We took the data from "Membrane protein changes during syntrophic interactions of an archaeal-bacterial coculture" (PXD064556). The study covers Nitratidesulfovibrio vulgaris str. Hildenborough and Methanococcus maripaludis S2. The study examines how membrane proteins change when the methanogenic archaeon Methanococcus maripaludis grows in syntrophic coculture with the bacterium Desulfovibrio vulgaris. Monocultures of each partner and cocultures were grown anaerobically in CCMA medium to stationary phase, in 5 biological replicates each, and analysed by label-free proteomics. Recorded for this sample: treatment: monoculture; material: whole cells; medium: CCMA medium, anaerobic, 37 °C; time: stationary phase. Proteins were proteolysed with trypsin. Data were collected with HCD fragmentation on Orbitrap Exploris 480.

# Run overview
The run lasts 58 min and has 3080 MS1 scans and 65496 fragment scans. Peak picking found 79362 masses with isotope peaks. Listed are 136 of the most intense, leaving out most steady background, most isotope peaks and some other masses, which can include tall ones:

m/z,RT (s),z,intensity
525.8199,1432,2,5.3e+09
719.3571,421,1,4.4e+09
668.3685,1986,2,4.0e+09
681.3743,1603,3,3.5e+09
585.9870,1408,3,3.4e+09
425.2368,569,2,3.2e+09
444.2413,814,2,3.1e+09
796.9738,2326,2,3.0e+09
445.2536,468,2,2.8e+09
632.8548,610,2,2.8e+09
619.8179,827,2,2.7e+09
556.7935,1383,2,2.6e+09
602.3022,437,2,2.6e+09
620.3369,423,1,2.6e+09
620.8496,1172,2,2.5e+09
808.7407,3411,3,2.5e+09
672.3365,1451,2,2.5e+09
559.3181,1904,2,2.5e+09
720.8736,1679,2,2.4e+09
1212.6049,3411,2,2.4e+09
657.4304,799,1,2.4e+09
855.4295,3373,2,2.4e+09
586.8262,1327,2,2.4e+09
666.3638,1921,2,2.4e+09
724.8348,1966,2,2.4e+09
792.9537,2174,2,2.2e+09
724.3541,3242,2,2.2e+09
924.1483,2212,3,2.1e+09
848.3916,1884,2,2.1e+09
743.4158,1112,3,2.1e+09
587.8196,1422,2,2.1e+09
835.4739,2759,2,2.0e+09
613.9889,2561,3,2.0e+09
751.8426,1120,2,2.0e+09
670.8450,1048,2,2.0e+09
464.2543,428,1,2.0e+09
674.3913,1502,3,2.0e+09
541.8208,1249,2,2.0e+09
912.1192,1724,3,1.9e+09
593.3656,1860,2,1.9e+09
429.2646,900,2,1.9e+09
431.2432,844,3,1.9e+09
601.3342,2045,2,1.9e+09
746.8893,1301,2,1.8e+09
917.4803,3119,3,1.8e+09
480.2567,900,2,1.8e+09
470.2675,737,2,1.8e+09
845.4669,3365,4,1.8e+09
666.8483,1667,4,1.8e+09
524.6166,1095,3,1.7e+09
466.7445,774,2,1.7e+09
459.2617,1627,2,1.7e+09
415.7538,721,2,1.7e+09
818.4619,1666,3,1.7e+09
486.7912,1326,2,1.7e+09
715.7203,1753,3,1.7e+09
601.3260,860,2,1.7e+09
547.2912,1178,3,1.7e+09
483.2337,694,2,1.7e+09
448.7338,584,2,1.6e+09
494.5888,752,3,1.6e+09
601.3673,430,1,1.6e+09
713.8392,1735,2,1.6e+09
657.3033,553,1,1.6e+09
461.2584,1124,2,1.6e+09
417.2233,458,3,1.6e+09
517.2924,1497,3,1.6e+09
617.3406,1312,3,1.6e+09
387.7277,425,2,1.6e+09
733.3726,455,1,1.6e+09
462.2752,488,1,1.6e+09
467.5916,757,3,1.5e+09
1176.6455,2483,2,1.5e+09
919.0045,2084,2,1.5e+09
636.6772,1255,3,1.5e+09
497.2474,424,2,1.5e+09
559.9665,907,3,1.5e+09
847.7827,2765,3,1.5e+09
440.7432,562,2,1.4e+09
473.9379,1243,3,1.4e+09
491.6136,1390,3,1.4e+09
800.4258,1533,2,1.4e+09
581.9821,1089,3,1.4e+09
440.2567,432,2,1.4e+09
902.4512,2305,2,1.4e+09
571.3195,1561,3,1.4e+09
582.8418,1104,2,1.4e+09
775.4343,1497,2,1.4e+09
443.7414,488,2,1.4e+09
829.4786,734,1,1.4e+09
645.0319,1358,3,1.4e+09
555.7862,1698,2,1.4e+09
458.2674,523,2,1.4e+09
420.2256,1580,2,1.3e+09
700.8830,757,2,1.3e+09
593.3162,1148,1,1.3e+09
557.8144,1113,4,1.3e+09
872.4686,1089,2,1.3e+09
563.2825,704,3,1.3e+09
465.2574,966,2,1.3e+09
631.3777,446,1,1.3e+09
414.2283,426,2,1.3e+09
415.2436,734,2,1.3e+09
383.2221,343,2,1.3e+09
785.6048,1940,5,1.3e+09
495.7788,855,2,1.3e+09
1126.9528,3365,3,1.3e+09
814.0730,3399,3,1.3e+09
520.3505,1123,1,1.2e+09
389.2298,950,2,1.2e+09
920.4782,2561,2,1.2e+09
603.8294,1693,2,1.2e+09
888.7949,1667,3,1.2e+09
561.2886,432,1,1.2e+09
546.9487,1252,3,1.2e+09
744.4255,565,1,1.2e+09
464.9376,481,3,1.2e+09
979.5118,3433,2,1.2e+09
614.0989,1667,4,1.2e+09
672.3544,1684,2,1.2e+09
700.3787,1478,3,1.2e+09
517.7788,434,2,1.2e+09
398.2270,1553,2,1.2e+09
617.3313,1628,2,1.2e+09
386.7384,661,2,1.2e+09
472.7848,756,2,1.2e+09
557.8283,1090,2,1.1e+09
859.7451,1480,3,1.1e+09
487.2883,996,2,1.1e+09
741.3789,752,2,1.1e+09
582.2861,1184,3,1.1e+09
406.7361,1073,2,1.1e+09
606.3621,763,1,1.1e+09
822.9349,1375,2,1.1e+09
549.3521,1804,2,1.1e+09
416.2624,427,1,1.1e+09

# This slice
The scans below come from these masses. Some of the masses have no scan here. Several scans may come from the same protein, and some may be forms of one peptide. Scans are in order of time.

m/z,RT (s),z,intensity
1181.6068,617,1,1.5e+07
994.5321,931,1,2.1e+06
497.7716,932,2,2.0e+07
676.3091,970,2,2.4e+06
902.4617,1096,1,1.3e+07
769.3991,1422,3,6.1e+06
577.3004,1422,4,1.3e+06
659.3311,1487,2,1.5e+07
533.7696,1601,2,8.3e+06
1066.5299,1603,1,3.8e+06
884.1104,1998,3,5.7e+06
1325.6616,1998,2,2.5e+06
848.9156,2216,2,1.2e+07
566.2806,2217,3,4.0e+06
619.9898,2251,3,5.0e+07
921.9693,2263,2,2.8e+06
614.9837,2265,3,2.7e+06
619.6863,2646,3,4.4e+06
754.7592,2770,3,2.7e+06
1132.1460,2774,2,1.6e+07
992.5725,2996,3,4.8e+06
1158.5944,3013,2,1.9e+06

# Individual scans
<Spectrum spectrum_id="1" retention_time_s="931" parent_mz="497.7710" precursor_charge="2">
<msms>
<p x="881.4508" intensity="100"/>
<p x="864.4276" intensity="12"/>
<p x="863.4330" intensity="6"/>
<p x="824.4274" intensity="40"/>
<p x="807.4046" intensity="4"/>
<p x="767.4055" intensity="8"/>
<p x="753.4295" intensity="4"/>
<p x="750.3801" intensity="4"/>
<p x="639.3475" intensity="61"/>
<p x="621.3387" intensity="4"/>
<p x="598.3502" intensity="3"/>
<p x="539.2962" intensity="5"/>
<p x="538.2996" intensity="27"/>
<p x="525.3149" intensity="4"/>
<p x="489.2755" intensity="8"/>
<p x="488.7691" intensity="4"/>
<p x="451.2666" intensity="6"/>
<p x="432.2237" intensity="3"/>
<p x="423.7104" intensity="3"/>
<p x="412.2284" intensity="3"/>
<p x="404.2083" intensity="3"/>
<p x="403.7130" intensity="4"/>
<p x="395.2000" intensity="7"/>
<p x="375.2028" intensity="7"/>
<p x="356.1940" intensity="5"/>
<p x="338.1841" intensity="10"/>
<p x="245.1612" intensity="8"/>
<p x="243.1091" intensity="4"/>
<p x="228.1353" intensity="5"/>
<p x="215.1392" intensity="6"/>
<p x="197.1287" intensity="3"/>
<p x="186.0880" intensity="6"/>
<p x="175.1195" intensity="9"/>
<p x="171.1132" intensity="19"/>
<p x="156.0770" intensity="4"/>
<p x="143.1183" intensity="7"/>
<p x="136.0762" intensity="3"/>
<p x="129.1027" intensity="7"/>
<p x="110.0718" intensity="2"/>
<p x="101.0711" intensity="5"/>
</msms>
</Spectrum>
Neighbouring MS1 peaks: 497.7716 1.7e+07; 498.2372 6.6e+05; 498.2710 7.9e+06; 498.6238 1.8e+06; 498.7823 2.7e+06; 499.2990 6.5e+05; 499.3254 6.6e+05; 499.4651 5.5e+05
Peak labels: 175.1195 is y1+ +R; 338.1841 is y2+ +Y; 451.2666 is y3+ +L; 538.2996 is y4+ +S; 639.3475 is y5+ +T; 767.4055 is y6+ +Q; 824.4274 is y7+ +G; 881.4508 is y8+ +G; 171.1132 is b2+ +LG; 228.1353 is b3+ +G; 356.1940 is b4+ +Q; 621.3387 is y5-H2O+; 750.3801 is y6-NH3+; 375.2028 is y6-H2O++; 807.4046 is y7-NH3+; 403.7130 is y7-H2O++; 404.2083 is y7-NH3++; 863.4330 is y8-H2O+; 864.4276 is y8-NH3+; 432.2237 is y8-H2O++; 143.1183 is a2+; 488.7691 is p-H2O++; 186.0880 is int. GQ; 243.1091 is int. GGQ; 101.0711 is Q immonium; 136.0762 is Y immonium
Sequence: LGGQTSLYR
Chance of being right: 0.99
From: Acetyl-CoA decarbonylase/synthase complex subunit delta (cdhD, Q6LYL0)

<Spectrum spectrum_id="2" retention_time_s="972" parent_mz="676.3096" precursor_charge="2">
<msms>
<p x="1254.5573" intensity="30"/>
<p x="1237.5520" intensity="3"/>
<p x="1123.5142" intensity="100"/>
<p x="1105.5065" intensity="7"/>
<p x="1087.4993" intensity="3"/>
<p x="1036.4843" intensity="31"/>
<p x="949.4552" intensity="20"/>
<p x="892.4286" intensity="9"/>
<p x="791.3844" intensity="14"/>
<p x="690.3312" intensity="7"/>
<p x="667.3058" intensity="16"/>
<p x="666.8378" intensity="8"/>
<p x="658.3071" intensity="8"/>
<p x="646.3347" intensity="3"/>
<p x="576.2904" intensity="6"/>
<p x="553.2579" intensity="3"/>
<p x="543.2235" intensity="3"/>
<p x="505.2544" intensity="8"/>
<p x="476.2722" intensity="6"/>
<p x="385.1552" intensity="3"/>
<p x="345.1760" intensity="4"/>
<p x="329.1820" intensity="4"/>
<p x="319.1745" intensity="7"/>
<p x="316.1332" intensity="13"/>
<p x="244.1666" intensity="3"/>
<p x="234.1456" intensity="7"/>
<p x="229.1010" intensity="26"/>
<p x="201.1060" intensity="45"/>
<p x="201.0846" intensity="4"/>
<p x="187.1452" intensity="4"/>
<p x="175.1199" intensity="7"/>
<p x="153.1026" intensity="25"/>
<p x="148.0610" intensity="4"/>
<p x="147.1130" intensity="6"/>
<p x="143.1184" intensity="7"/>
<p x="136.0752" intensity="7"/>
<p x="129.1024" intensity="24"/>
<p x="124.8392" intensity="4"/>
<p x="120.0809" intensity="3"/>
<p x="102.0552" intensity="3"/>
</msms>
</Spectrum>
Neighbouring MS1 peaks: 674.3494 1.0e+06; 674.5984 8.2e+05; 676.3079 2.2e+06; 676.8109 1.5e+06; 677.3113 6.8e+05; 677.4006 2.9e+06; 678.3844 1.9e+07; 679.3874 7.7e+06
Peak labels: 175.1199 is y1+ +R; 319.1745 is y3+ +GS; 505.2544 is y4+ +W; 576.2904 is y5+ +A; 690.3312 is y6+ +N; 791.3844 is y7+ +T; 892.4286 is y8+ +T; 949.4552 is y9+ +G; 1036.4843 is y10+ +S; 1123.5142 is y11+ +S; 1254.5573 is y12+ +M; 229.1010 is b2+ +PM; 316.1332 is b3+ +S; 1105.5065 is y11-H2O+; 553.2579 is y11-H2O++; 385.1552 is b4-H2O+; 543.2235 is b6-H2O+; 201.1060 is a2+; 667.3058 is p-H2O++
Sequence: PMSSGTTNAWGSR
Chance of being right: 0.99
From: Acetyl-CoA decarbonylase/synthase complex subunit delta (cdhD, Q6LYL0)

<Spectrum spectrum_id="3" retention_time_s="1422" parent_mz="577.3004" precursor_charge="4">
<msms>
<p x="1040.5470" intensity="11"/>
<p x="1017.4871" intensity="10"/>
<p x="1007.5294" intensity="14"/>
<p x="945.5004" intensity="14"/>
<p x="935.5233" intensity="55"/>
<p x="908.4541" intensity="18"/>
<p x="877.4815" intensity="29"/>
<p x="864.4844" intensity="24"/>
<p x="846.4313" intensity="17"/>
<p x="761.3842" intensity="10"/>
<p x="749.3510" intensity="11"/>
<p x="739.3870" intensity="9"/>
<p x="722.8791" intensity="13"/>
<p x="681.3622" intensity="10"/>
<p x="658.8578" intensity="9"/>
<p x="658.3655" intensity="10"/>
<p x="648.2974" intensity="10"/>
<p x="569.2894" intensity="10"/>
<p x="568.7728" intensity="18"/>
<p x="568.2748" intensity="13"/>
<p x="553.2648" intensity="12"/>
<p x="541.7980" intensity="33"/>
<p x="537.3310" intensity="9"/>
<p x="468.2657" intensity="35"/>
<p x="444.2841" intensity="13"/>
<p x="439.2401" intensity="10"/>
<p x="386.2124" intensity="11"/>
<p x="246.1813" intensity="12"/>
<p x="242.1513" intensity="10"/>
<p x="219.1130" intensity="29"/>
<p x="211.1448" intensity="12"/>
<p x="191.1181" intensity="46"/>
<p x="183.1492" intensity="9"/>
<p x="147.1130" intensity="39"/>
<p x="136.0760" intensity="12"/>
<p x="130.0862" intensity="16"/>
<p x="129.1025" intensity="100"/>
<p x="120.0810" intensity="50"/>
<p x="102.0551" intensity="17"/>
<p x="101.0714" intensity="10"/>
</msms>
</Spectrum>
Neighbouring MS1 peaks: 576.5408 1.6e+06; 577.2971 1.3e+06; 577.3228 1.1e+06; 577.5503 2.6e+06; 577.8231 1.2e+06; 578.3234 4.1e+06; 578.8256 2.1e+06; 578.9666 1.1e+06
Peak labels: 147.1130 is y1+ +K; 553.2648 is y5+; 681.3622 is y6+ +K; 877.4815 is y8+ +PV; 439.2401 is y8++; 1040.5470 is y9+ +Y; 658.3655 is y11++ +FK; 722.8791 is y12++ +E; 749.3510 is b6+; 129.1025 is y1-H2O+; 130.0862 is y1-NH3+; 101.0714 is Q immonium; 102.0551 is E immonium; 120.0810 is F immonium; 136.0760 is Y immonium
Sequence: KEFESQIEFKYPVKDYAGK
Chance of being right: 0.90
From: Acetyl-CoA decarbonylase/synthase complex subunit delta (cdhD, Q6LYL0)

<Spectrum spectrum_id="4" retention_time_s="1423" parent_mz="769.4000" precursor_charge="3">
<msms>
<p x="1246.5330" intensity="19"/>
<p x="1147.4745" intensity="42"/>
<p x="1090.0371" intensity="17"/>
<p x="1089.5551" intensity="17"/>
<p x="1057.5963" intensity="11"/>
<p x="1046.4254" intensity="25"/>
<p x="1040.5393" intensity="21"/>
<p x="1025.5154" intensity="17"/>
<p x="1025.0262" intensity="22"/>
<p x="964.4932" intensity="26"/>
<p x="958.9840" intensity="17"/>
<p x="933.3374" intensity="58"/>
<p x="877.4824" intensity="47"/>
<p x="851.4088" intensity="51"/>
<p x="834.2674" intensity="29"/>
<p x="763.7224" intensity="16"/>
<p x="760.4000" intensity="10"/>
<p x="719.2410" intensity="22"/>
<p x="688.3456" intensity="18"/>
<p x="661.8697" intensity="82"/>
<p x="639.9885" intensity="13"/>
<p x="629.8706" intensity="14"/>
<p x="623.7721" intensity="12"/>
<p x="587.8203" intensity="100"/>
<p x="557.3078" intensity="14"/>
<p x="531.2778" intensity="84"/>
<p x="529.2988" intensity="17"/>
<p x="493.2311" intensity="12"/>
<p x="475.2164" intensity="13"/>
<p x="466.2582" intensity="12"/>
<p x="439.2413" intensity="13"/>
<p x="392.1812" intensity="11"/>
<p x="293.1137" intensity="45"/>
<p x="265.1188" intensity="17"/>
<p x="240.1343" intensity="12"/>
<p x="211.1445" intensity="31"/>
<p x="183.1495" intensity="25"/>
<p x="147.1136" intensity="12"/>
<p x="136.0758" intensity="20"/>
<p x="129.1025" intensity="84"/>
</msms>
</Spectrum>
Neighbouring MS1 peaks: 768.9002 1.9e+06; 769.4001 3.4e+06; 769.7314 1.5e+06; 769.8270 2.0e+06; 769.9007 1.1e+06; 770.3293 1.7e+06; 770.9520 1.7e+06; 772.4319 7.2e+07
The same neutral mass as scan 3, at another charge and at about the same time. Shared peaks include that scan's y1+, y8+, y8++ and y9+.
Peak labels: 147.1136 is y1+ +K; 877.4824 is y8+; 439.2413 is y8++; 1040.5393 is y9+ +Y; 1025.0262 is y17++; 1089.5551 is y18++ +E; 129.1025 is y1-H2O+; 240.1343 is b2-H2O+; 763.7224 is p-NH3+++; 136.0758 is Y immonium
Sequence: KEFESQIEFKYPVKDYAGK
Chance of being right: 0.90
From: Acetyl-CoA decarbonylase/synthase complex subunit delta (cdhD, Q6LYL0)

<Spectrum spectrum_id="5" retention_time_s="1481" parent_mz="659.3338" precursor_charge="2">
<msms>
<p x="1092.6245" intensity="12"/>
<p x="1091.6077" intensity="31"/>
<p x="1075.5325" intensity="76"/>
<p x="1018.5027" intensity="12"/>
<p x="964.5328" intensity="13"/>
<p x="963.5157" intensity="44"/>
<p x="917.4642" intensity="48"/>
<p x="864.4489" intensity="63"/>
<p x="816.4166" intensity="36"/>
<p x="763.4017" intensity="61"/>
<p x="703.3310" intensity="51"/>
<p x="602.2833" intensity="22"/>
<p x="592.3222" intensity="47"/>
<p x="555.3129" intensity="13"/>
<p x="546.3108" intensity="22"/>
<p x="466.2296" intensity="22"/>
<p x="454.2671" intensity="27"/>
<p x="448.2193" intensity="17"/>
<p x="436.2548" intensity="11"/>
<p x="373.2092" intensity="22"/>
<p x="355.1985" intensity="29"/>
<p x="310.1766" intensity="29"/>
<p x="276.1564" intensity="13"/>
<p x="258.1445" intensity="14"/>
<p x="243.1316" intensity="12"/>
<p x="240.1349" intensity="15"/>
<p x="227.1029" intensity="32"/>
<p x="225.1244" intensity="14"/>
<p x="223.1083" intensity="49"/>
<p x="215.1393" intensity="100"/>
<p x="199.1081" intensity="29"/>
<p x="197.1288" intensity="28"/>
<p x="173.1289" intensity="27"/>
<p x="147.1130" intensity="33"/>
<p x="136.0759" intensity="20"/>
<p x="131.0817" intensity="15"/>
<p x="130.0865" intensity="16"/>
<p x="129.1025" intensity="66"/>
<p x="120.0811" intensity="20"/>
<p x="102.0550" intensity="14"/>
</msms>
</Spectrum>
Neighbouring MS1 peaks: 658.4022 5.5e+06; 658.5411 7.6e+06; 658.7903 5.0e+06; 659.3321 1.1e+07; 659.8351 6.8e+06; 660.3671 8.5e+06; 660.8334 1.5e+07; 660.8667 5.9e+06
Peak labels: 147.1130 is y1+ +K; 310.1766 is y2+ +Y; 602.2833 is y4+ +YE; 703.3310 is y5+ +T; 816.4166 is y6+ +L; 917.4642 is y7+ +T; 1018.5027 is y8+ +T; 1075.5325 is y9+ +G; 243.1316 is b2+ +EI; 129.1025 is y1-H2O+; 130.0865 is y1-NH3+; 225.1244 is b2-H2O+; 102.0550 is a1+; 215.1393 is a2+; 373.2092 is int. IGTT; 136.0759 is Y immonium
Sequence: EIGTTLTYEYK
Chance of being right: 0.99
From: Acetyl-CoA decarbonylase/synthase complex subunit delta (cdhD, Q6LYL0)

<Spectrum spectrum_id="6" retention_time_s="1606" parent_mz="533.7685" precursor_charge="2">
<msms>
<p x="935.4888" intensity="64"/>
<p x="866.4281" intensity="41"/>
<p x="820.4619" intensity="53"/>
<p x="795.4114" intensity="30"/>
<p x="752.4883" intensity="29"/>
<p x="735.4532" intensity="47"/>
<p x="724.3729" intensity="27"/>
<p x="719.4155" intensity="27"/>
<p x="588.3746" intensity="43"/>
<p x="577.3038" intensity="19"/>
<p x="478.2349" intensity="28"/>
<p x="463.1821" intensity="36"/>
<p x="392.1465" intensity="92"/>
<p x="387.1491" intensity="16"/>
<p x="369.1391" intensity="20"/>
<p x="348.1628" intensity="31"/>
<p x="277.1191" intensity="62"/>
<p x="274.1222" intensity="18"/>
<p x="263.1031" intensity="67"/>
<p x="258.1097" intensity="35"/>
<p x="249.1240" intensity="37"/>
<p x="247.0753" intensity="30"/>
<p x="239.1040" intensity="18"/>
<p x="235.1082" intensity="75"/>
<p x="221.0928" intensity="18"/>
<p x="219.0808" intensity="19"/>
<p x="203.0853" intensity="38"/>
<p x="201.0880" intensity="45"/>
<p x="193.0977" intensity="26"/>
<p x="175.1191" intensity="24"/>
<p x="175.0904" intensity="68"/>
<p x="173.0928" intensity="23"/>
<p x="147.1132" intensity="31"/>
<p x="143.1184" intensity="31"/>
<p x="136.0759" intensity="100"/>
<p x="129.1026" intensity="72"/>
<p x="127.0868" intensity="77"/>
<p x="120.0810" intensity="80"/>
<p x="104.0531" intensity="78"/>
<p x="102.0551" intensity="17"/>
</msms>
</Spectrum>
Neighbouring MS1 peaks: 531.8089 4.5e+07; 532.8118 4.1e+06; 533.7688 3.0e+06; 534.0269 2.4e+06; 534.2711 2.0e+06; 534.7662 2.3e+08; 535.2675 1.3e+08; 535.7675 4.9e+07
Peak labels: 147.1132 is y1+ +K; 588.3746 is y5+; 719.4155 is y6+ +M; 820.4619 is y7+ +T; 935.4888 is y8+ +D; 247.0753 is b2+ +MD; 129.1026 is y1-H2O+; 219.0808 is a2+; 104.0531 is M immonium
Sequence: MDTMSQILK
Chance of being right: 0.99
From: Acetyl-CoA decarbonylase/synthase complex subunit delta (cdhD, Q6LYL0)
Apparently also in the isolation window: AMAAFVMAEK [z=2] - 203.0853 is b2+; 274.1222 is b3+; 478.2349 is y4+; 577.3038 is y5+; 724.3729 is y6+; 795.4114 is y7+

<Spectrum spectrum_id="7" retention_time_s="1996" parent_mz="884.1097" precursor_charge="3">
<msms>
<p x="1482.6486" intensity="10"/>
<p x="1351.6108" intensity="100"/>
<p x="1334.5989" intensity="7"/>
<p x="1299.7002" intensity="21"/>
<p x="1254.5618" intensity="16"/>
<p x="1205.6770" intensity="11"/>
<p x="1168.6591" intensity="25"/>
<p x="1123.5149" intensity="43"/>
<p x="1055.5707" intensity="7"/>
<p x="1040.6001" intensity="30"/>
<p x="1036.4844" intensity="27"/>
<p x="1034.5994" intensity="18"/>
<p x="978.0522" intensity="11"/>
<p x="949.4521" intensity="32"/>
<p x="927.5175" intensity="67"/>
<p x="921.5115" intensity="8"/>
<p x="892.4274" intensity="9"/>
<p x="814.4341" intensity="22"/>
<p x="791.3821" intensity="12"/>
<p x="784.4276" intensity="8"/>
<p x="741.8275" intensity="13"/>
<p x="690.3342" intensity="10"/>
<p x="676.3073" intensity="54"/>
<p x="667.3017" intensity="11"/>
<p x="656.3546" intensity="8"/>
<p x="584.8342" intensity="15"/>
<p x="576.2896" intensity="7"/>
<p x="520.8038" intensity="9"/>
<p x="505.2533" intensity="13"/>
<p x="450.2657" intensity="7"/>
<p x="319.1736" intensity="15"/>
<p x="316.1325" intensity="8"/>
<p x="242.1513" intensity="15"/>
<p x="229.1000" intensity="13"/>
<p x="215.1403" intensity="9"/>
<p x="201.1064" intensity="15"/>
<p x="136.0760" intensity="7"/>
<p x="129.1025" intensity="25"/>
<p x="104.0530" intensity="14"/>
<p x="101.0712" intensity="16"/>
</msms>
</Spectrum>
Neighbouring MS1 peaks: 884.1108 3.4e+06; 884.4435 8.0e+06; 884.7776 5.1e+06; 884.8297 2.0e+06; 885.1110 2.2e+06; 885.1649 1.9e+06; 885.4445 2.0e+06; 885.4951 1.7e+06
Compared with scan 2, the neutral mass is about 1298.70 Da heavier. The peaks in common include scan 2's y5+, y6+, y7+, y8+, y9+, y10+, y11+ and y12+.
Peak labels: 319.1736 is y3+ +GSR; 505.2533 is y4+ +W; 576.2896 is y5+ +A; 690.3342 is y6+ +N; 791.3821 is y7+ +T; 892.4274 is y8+ +T; 949.4521 is y9+ +G; 1036.4844 is y10+ +S; 1123.5149 is y11+ +S; 1254.5618 is y12+ +M; 1351.6108 is y13+ +P; 676.3073 is y13++; 1482.6486 is y14+ +M; 741.8275 is y14++; 814.4341 is b8+; 927.5175 is b9+ +I; 1040.6001 is b10+ +L; 520.8038 is b10++; 1168.6591 is b11+ +Q; 584.8342 is b11++; 1299.7002 is b12+ +M; 667.3017 is y13-H2O++; 201.1064 is int. MP-CO; 229.1000 is int. MP; 242.1513 is int. LQ; 316.1325 is int. PMS; 101.0712 is Q immonium; 104.0530 is M immonium
Sequence: LSALKGDEILQMPMSSGTTNAWGSR
Chance of being right: 0.99
From: Acetyl-CoA decarbonylase/synthase complex subunit delta (cdhD, Q6LYL0)

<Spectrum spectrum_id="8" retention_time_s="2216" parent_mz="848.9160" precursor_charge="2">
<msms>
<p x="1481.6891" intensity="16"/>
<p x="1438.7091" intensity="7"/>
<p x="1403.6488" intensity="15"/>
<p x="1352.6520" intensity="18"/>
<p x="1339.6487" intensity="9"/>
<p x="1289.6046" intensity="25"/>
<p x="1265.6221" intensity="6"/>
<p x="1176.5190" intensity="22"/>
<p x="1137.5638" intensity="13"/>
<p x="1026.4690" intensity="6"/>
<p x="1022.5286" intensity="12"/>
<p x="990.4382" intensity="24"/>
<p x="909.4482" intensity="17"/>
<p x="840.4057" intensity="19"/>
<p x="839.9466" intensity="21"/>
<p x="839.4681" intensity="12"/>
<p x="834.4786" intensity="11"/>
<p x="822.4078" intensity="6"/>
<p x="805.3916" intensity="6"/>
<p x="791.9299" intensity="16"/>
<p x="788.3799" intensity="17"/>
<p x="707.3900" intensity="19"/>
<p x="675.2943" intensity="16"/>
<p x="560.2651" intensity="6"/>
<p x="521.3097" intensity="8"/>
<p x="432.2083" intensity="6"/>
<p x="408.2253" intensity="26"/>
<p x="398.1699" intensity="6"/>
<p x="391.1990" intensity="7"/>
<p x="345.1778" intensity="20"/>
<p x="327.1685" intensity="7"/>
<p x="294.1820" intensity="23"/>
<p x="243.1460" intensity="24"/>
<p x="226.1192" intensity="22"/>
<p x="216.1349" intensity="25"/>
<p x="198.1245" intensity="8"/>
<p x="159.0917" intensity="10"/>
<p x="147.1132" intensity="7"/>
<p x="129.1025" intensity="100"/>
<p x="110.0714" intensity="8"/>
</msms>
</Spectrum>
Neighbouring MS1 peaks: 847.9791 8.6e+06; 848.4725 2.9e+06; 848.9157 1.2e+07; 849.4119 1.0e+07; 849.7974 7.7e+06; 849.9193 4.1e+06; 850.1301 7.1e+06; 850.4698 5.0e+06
Peak labels: 294.1820 is y2+ +KF; 408.2253 is y3+ +N; 521.3097 is y4+ +I; 707.3900 is y5+ +W; 909.4482 is y7+ +SD; 1022.5286 is y8+ +I; 1137.5638 is y9+ +D; 1265.6221 is y10+ +Q; 1352.6520 is y11+ +S; 1481.6891 is y12+ +E; 805.3916 is y13++ +K; 216.1349 is b2+ +SK; 345.1778 is b3+ +E; 432.2083 is b4+ +S; 560.2651 is b5+ +Q; 675.2943 is b6+ +D; 788.3799 is b7+ +I; 990.4382 is b9+ +SD; 1176.5190 is b10+ +W; 1289.6046 is b11+ +I; 1403.6488 is b12+ +N; 391.1990 is y3-NH3+; 198.1245 is b2-H2O+; 327.1685 is b3-H2O+; 840.4057 is p-NH3++; 243.1460 is int. NK; 159.0917 is W immonium
Sequence: SKESQDISDWINKF
Chance of being right: 0.99
From: Acetyl-CoA decarbonylase/synthase complex subunit delta (cdhD, Q6LYL0)

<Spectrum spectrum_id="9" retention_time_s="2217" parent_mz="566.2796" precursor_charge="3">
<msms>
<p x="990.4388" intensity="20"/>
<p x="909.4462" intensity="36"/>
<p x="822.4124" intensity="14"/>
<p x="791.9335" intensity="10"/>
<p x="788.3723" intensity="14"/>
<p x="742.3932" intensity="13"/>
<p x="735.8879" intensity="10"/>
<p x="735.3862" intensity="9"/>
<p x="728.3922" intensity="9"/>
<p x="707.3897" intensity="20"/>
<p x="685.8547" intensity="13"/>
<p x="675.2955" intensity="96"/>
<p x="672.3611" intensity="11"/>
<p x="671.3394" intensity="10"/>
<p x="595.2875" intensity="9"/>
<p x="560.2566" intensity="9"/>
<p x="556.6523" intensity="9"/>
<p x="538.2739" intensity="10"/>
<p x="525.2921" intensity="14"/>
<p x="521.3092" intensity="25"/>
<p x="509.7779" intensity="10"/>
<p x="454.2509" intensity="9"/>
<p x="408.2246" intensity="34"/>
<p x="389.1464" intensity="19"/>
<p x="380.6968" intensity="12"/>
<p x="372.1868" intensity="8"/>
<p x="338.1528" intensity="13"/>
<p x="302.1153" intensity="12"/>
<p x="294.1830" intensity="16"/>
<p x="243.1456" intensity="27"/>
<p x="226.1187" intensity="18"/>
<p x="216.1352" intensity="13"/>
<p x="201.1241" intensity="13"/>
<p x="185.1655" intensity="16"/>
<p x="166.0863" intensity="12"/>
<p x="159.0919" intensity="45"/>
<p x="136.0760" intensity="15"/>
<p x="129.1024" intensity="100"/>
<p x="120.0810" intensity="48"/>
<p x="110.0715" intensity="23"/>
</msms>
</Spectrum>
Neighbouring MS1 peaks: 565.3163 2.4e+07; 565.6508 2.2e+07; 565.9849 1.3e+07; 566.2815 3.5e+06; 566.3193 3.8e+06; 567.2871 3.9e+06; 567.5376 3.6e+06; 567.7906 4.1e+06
Same neutral mass as scan 8, at another charge and at about the same time. Shared peaks include scan 8's b6+, b7+, b9+, y2+, y3+, y4+, y5+ and y7+.
Peak labels: 166.0863 is y1+ +F; 294.1830 is y2+ +K; 408.2246 is y3+ +N; 521.3092 is y4+ +I; 707.3897 is y5+ +W; 822.4124 is y6+ +D; 909.4462 is y7+ +S; 216.1352 is b2+ +SK; 675.2955 is b6+; 338.1528 is b6++; 788.3723 is b7+ +I; 990.4388 is b9+ +SD; 201.1241 is int. IS; 243.1456 is int. NK; 302.1153 is int. DW; 389.1464 is int. SDW; 120.0810 is F immonium; 159.0919 is W immonium
Sequence: SKESQDISDWINKF
Chance of being right: 0.99
From: Acetyl-CoA decarbonylase/synthase complex subunit delta (cdhD, Q6LYL0)

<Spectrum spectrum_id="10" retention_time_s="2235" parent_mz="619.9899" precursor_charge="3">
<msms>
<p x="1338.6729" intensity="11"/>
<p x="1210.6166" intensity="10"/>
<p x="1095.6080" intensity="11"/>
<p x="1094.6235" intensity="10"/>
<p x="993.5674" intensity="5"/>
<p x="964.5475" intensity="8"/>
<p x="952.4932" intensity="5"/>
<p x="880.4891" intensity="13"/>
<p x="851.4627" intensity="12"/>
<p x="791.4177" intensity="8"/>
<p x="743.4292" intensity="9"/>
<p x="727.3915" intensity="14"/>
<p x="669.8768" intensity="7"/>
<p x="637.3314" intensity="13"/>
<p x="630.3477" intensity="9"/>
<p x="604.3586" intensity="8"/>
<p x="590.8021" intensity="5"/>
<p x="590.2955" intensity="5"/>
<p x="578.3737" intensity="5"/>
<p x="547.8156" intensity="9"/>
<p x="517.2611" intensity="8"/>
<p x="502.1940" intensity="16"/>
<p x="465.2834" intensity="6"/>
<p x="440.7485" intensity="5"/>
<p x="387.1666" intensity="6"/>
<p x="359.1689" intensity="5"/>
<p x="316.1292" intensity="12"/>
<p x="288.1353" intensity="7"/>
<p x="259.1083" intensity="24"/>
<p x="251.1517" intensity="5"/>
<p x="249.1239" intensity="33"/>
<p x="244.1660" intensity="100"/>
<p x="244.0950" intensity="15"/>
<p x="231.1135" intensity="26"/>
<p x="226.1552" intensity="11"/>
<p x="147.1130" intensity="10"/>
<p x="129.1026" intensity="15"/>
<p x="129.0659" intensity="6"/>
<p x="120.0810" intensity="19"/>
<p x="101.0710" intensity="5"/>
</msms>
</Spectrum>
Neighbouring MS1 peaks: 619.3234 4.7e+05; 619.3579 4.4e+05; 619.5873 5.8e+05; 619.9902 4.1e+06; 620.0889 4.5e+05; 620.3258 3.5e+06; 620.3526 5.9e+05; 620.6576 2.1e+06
Peak labels: 147.1130 is y1+ +K; 244.1660 is y2+ +P; 517.2611 is y5+ +GTD; 630.3477 is y6+ +I; 743.4292 is y7+ +L; 880.4891 is y8+ +H; 440.7485 is y8++; 993.5674 is y9+ +L; 1094.6235 is y10+ +T; 547.8156 is y10++; 604.3586 is y11++ +I; 669.8768 is y12++ +M; 727.3915 is y13++ +D; 791.4177 is y15++ +GA; 129.1026 is y1-H2O+; 226.1552 is y2-H2O+; 259.1083 is b2-H2O+; 316.1292 is b3-H2O+; 387.1666 is b4-H2O+; 502.1940 is b5-H2O+; 249.1239 is a2+; 101.0710 is int. GA-CO; 129.0659 is int. GA; 244.0950 is int. GAD; 251.1517 is int. LH; 465.2834 is int. ITLH; 120.0810 is F immonium
Sequence: EFGADMITLHLIGTDPK
Chance of being right: 0.99
From: Acetyl-CoA decarbonylase/synthase complex subunit delta (cdhD, Q6LYL0)

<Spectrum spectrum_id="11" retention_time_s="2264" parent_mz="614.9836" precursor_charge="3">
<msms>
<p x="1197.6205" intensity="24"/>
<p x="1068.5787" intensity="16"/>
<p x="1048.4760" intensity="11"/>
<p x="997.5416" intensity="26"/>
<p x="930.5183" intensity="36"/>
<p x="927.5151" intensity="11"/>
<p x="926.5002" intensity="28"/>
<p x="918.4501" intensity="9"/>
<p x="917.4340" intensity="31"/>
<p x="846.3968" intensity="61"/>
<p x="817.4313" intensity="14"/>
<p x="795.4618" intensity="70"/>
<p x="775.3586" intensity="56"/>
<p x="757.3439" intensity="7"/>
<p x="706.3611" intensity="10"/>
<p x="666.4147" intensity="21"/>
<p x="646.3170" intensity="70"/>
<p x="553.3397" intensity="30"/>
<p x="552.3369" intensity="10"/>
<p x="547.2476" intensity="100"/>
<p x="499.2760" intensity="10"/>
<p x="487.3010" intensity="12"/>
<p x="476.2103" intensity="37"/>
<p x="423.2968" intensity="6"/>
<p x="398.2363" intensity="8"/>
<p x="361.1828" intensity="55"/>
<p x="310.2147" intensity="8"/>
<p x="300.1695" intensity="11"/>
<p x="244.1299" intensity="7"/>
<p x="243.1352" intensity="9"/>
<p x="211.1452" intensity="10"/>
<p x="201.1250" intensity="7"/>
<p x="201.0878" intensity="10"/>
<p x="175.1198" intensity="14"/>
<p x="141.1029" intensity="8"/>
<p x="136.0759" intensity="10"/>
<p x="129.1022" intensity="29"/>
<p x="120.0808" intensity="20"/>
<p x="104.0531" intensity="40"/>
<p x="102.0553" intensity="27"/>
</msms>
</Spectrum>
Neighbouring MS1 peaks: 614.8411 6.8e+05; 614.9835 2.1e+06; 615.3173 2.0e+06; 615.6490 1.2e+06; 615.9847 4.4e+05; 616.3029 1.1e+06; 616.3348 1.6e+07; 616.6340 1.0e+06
Peak labels: 175.1198 is y1+ +R; 361.1828 is y3+ +GE; 476.2103 is y4+ +D; 547.2476 is y5+ +A; 646.3170 is y6+ +V; 775.3586 is y7+ +E; 846.3968 is y8+ +A; 917.4340 is y9+ +A; 1048.4760 is y10+ +M; 244.1299 is b2+ +KD; 553.3397 is b5+ +PLV; 666.4147 is b6+ +L; 795.4618 is b7+ +E; 398.2363 is b7++; 926.5002 is b8+ +M; 997.5416 is b9+ +A; 499.2760 is b9++; 1068.5787 is b10+ +A; 1197.6205 is b11+ +E; 757.3439 is y7-H2O+; 201.0878 is int. AE; 211.1452 is int. PL; 243.1352 is int. LE; 310.2147 is int. PLV; 423.2968 is int. PLVL; 552.3369 is int. PLVLE; 102.0553 is E immonium; 104.0531 is M immonium
Sequence: KDPLVLEMAAEVADGER
Chance of being right: 0.99
From: Acetyl-CoA decarbonylase/synthase complex subunit delta (cdhD, Q6LYL0)

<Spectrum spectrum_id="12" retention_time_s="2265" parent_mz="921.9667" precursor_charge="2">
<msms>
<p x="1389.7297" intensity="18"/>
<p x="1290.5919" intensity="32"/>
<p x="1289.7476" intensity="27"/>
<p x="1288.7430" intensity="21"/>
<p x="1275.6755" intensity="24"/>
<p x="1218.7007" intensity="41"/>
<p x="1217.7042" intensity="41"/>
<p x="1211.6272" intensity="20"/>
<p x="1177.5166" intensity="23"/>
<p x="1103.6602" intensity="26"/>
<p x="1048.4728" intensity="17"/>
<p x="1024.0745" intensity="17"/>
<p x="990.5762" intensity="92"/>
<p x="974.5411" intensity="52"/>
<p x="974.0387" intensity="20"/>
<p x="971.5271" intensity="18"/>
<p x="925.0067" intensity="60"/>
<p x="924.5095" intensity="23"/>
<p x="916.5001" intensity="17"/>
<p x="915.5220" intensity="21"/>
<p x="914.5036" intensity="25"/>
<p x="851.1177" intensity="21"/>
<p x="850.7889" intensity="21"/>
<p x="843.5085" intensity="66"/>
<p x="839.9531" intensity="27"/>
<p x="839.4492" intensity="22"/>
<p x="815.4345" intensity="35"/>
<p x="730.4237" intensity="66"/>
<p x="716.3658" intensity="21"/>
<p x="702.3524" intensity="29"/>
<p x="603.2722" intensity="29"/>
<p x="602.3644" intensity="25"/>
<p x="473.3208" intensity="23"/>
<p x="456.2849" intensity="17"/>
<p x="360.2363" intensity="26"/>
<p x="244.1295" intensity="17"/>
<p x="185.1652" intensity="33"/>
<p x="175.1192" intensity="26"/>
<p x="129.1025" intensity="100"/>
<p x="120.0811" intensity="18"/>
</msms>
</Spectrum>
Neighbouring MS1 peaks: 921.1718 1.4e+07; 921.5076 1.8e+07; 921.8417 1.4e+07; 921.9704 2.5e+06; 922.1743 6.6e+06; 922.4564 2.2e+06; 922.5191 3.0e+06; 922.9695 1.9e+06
The same neutral mass as scan 11, in a different charge state and at about the same time. The peaks in common include that scan's b2+, y1+ and y10+.
Peak labels: 175.1192 is y1+ +R; 1048.4728 is y10+; 1177.5166 is y11+ +E; 1290.5919 is y12+ +L; 244.1295 is b2+ +KD
Sequence: KDPLVLEMAAEVADGER
Chance of being right: 0.90
From: Acetyl-CoA decarbonylase/synthase complex subunit delta (cdhD, Q6LYL0)
Apparently also in the isolation window: LVKDEMVVGLGSGSTANLFIQELGKR [z=3] - 360.2363 is y3+; 456.2849 is b4+; 473.3208 is y4+; 602.3644 is y5+; 716.3658 is b6+; 730.4237 is y6+; 815.4345 is b7+; 843.5085 is y7+; 914.5036 is b8+; 971.5271 is b9+; 990.5762 is y8+; 1103.6602 is y9+; 1217.7042 is y10+; 1288.7430 is y11+

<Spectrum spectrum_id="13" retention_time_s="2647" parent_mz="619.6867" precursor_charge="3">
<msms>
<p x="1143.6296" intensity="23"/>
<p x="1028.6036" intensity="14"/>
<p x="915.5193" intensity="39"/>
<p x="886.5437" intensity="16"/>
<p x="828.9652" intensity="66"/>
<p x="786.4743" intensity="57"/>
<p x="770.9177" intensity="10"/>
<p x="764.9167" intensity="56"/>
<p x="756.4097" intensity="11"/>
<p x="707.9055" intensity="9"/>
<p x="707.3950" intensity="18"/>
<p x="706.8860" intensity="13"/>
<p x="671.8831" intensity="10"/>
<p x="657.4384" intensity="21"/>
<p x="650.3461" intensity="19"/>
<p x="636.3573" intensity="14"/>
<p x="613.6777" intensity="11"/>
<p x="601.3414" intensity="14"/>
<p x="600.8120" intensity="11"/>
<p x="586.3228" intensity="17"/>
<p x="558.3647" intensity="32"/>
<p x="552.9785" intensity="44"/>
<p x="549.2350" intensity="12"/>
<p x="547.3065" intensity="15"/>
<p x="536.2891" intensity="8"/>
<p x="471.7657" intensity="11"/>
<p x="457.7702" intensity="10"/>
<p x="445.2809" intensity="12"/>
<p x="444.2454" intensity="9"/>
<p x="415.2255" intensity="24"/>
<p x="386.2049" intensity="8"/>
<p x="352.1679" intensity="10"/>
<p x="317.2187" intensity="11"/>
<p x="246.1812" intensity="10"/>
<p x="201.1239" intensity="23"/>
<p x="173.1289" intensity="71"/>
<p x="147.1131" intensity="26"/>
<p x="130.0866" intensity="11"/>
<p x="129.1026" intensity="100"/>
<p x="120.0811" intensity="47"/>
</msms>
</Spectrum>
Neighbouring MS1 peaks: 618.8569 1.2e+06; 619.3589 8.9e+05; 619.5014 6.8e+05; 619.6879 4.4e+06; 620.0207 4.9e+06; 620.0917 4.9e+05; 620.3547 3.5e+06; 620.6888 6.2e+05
Peak labels: 147.1131 is y1+ +K; 246.1812 is y2+ +V; 317.2187 is y3+ +A; 445.2809 is y4+ +Q; 558.3647 is y5+ +L; 657.4384 is y6+ +V; 786.4743 is y7+ +E; 915.5193 is y8+ +E; 1028.6036 is y9+ +L; 1143.6296 is y10+ +D; 636.3573 is y11++ +K; 671.8831 is y12++ +A; 707.3950 is y13++ +A; 764.9167 is y14++ +D; 828.9652 is y15++ +K; 552.9785 is y15+++; 201.1239 is b2+ +SL; 444.2454 is b4+ +KD; 586.3228 is b6+ +AA; 415.2255 is b8++ +KD; 471.7657 is b9++ +L; 536.2891 is b10++ +E; 600.8120 is b11++ +E; 650.3461 is b12++ +V; 706.8860 is b13++ +L; 770.9177 is b14++ +Q; 129.1026 is y1-H2O+; 130.0866 is y1-NH3+; 756.4097 is y14-NH3++; 173.1289 is a2+; 613.6777 is p-H2O+++; 386.2049 is int. KDAA
Sequence: SLKDAAKDLEEVLQAVK
Chance of being right: 0.99
From: Acetyl-CoA decarbonylase/synthase complex subunit delta (cdhD, Q6LYL0)

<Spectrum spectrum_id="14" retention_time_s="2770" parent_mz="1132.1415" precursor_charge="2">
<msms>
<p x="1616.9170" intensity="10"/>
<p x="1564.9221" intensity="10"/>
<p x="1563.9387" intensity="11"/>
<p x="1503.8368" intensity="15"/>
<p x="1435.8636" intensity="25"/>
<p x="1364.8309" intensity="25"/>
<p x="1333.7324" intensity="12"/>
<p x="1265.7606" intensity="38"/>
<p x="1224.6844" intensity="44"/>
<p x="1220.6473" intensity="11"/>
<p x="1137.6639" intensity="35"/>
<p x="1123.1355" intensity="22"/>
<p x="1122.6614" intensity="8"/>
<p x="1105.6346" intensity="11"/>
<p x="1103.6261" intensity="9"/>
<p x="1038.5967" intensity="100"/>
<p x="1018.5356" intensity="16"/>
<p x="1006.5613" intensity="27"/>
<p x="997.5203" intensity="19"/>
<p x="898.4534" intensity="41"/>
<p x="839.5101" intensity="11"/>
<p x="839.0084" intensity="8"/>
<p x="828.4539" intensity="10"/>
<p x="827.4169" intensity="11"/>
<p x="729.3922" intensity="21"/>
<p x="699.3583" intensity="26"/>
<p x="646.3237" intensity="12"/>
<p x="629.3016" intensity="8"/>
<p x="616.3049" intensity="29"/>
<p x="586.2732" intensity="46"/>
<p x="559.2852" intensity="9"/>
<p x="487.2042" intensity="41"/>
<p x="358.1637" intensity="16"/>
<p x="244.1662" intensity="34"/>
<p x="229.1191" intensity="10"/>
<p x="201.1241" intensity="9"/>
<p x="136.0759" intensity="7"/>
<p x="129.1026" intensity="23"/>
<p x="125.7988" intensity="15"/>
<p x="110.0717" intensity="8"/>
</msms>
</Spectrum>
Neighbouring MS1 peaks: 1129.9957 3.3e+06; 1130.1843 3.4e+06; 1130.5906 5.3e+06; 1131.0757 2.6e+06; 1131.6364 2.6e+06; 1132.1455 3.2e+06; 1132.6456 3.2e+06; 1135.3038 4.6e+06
Peak labels: 244.1662 is y2+ +PK; 559.2852 is y6+; 616.3049 is y7+ +G; 729.3922 is y8+ +I; 828.4539 is y9+ +V; 1038.5967 is y11+ +PL; 1137.6639 is y12+ +V; 1265.7606 is y13+ +K; 1364.8309 is y14+ +V; 1435.8636 is y15+ +A; 1563.9387 is y16+ +Q; 839.0084 is y17++ +L; 229.1191 is b2+ +DL; 358.1637 is b3+ +E; 487.2042 is b4+ +E; 586.2732 is b5+ +V; 699.3583 is b6+ +L; 827.4169 is b7+ +Q; 898.4534 is b8+ +A; 997.5203 is b9+ +V; 1224.6844 is b11+ +KV; 129.1026 is y1-H2O+; 201.1241 is a2+; 1123.1355 is p-NH3++; 839.5101 is y17++ isotope
Sequence: DLEEVLQAVKVPLVIGGSGNPK via the M+1 peak
Chance of being right: 0.99
From: Acetyl-CoA decarbonylase/synthase complex subunit delta (cdhD, Q6LYL0)

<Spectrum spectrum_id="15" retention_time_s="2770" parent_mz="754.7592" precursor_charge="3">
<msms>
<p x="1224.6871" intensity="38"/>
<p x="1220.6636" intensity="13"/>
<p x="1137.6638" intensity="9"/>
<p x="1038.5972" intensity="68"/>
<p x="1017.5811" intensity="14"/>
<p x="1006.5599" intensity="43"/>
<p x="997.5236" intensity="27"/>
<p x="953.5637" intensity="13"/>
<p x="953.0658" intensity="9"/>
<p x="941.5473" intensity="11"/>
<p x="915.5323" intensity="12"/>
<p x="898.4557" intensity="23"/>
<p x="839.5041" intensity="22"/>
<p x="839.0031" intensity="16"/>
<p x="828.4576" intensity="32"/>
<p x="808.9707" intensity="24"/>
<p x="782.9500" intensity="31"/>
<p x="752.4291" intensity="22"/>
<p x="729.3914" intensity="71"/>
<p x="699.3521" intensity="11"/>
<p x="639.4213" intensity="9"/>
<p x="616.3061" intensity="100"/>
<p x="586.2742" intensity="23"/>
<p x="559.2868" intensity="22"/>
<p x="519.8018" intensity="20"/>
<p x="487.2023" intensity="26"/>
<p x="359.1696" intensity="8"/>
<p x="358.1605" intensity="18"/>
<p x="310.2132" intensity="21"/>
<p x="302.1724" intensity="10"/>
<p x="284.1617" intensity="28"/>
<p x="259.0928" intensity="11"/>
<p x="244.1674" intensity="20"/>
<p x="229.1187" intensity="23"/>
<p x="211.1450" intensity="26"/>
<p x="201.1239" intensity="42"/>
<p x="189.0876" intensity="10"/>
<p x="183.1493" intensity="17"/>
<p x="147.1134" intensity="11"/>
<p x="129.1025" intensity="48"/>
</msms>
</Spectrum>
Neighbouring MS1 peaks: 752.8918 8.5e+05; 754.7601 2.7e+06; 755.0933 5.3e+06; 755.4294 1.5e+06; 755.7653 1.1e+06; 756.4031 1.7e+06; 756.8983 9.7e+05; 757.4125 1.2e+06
Peak labels: 147.1134 is y1+ +K; 244.1674 is y2+ +P; 559.2868 is y6+; 616.3061 is y7+ +G; 729.3914 is y8+ +I; 828.4576 is y9+ +V; 941.5473 is y10+ +L; 1038.5972 is y11+ +P; 519.8018 is y11++; 1137.6638 is y12+ +V; 839.0031 is y17++; 953.0658 is y19++ +EV; 1017.5811 is y20++ +E; 229.1187 is b2+ +DL; 358.1605 is b3+ +E; 487.2023 is b4+ +E; 586.2742 is b5+ +V; 699.3521 is b6+ +L; 898.4557 is b8+ +QA; 997.5236 is b9+ +V; 1224.6871 is b11+ +KV; 129.1025 is y1-H2O+; 915.5323 is b18-H2O++; 201.1239 is a2+; 183.1493 is int. PL-CO; 211.1450 is int. PL; 259.0928 is int. EE; 310.2132 is int. VPL; 839.5041 is y17++ isotope; 953.5637 is y19++ isotope
Sequence: DLEEVLQAVKVPLVIGGSGNPK
Chance of being right: 0.90
From: Acetyl-CoA decarbonylase/synthase complex subunit delta (cdhD, Q6LYL0)

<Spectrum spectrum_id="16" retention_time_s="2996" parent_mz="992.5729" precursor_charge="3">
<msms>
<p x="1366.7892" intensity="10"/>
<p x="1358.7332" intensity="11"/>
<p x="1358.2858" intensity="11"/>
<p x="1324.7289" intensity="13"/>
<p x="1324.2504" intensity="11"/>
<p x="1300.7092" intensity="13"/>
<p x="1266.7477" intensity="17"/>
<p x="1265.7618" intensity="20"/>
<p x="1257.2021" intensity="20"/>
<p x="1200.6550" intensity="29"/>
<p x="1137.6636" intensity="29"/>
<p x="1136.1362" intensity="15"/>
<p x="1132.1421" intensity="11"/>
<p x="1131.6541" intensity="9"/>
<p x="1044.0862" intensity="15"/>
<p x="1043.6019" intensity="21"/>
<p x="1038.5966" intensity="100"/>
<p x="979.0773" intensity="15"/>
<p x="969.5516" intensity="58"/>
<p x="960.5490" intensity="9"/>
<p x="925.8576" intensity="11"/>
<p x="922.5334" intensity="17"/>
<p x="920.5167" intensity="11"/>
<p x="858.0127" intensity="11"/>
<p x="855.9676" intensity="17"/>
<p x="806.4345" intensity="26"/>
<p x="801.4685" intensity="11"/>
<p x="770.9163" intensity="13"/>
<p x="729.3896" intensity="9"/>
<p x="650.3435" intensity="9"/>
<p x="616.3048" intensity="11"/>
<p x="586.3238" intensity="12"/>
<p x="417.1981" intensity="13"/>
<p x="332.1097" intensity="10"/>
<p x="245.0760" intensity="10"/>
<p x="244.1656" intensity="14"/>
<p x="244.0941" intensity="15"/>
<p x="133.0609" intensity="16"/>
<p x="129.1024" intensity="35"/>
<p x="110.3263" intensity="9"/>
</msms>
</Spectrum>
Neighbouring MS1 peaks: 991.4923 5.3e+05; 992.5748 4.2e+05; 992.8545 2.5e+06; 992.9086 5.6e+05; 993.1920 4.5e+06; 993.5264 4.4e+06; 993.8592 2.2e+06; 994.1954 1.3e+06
Against scan 15, the neutral mass is about 713.44 Da heavier. Recurring here: that scan's y2+, y7+, y8+, y11+ and y12+.
Peak labels: 244.1656 is y2+ +PK; 616.3048 is y7+; 729.3896 is y8+ +I; 1038.5966 is y11+ +PLV; 1137.6636 is y12+ +V; 1265.7618 is y13+ +K; 1131.6541 is y22++; 1324.2504 is y26++; 925.8576 is y27+++ +K; 586.3238 is b6+; 650.3435 is b12++; 770.9163 is b14++ +LQ; 806.4345 is b15++ +A; 855.9676 is b16++ +V; 969.5516 is b18++ +KV; 129.1024 is y1-H2O+; 960.5490 is b18-H2O++
Sequence: SLKDAAKDLEEVLQAVKVPLVIGGSGNPK
Chance of being right: 0.90
From: Acetyl-CoA decarbonylase/synthase complex subunit delta (cdhD, Q6LYL0)

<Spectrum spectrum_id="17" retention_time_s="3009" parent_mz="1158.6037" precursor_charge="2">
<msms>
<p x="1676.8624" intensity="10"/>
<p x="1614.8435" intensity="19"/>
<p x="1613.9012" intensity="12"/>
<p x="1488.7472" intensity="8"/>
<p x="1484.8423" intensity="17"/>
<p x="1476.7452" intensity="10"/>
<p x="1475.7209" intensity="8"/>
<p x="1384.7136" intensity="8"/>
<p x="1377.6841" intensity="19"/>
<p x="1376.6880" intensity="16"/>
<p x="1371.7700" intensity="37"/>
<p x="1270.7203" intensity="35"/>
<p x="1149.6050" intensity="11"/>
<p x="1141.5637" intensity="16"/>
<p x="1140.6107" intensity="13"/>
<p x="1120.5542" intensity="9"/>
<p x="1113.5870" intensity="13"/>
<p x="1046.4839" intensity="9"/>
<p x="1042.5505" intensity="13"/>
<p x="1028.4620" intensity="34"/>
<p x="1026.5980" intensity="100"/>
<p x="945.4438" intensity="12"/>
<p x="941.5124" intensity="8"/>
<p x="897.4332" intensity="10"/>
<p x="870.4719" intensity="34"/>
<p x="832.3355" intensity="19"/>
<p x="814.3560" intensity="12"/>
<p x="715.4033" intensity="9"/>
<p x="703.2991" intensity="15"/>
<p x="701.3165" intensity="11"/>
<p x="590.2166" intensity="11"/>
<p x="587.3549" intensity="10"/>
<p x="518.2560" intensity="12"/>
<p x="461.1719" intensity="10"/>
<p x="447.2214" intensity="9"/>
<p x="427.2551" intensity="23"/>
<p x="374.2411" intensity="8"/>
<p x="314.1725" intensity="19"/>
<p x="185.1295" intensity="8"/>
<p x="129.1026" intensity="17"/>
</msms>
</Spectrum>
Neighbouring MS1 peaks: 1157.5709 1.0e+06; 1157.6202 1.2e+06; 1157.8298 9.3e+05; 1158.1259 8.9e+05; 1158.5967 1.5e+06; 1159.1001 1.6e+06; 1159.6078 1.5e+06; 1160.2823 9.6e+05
Peak labels: 374.2411 is y3+ +VQK; 587.3549 is y5+ +NV; 715.4033 is y6+ +Q; 1026.5980 is y9+ +PTL; 1270.7203 is y11+ +IM; 1371.7700 is y12+ +T; 1484.8423 is y13+ +L; 1613.9012 is y14+ +E; 461.1719 is b4+; 590.2166 is b5+ +E; 703.2991 is b6+ +L; 832.3355 is b7+ +E; 1046.4839 is b9+ +LT; 129.1026 is y1-H2O+; 1140.6107 is y10-NH3+; 1028.4620 is b9-H2O+; 1141.5637 is b10-H2O+; 1149.6050 is p-H2O++
Sequence: MDVDELELTIMPTLQNVVQK
Chance of being right: 0.50
Other possibilities: MDVDELELTIMPTIQNVVQK (confidence 0.50)
These differ only by I and L, which have the same mass.
From: Acetyl-CoA decarbonylase/synthase complex subunit delta (cdhD, Q6LYL0)

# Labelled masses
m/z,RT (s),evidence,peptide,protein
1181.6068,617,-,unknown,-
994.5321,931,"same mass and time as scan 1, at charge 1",LGGQTSLYR,cdhD
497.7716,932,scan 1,LGGQTSLYR,cdhD
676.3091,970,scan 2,PMSSGTTNAWGSR,cdhD
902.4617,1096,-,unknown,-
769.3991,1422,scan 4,KEFESQIEFKYPVKDYAGK,cdhD
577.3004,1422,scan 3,KEFESQIEFKYPVKDYAGK,cdhD
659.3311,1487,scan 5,EIGTTLTYEYK,cdhD
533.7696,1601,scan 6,MDTMSQILK,cdhD
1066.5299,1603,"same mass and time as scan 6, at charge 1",MDTMSQILK,cdhD
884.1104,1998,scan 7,LSALKGDEILQMPMSSGTTNAWGSR,cdhD
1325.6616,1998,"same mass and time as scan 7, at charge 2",LSALKGDEILQMPMSSGTTNAWGSR,cdhD
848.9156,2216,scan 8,SKESQDISDWINKF,cdhD
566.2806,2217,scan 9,SKESQDISDWINKF,cdhD
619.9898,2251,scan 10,EFGADMITLHLIGTDPK,cdhD
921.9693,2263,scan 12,KDPLVLEMAAEVADGER,cdhD
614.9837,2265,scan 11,KDPLVLEMAAEVADGER,cdhD
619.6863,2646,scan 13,SLKDAAKDLEEVLQAVK,cdhD
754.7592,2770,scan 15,DLEEVLQAVKVPLVIGGSGNPK,cdhD
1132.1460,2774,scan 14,DLEEVLQAVKVPLVIGGSGNPK via the M+1 peak,cdhD
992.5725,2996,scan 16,SLKDAAKDLEEVLQAVKVPLVIGGSGNPK,cdhD
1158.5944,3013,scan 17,MDVDELELTIMPTLQNVVQK (I or L uncertain),cdhD

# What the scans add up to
- Scans 1, 2, 3, 4, 5, 6, 7, 8, 9, 10, 11, 12, 13, 14, 15, 16 and 17: 13 peptides of Acetyl-CoA decarbonylase/synthase complex subunit delta (cdhD, Q6LYL0). These scans cover residues 1-9, 24-43, 53-71, 87-95, 143-159, 164-209, 288-312 and 360-384 of its 384 residues.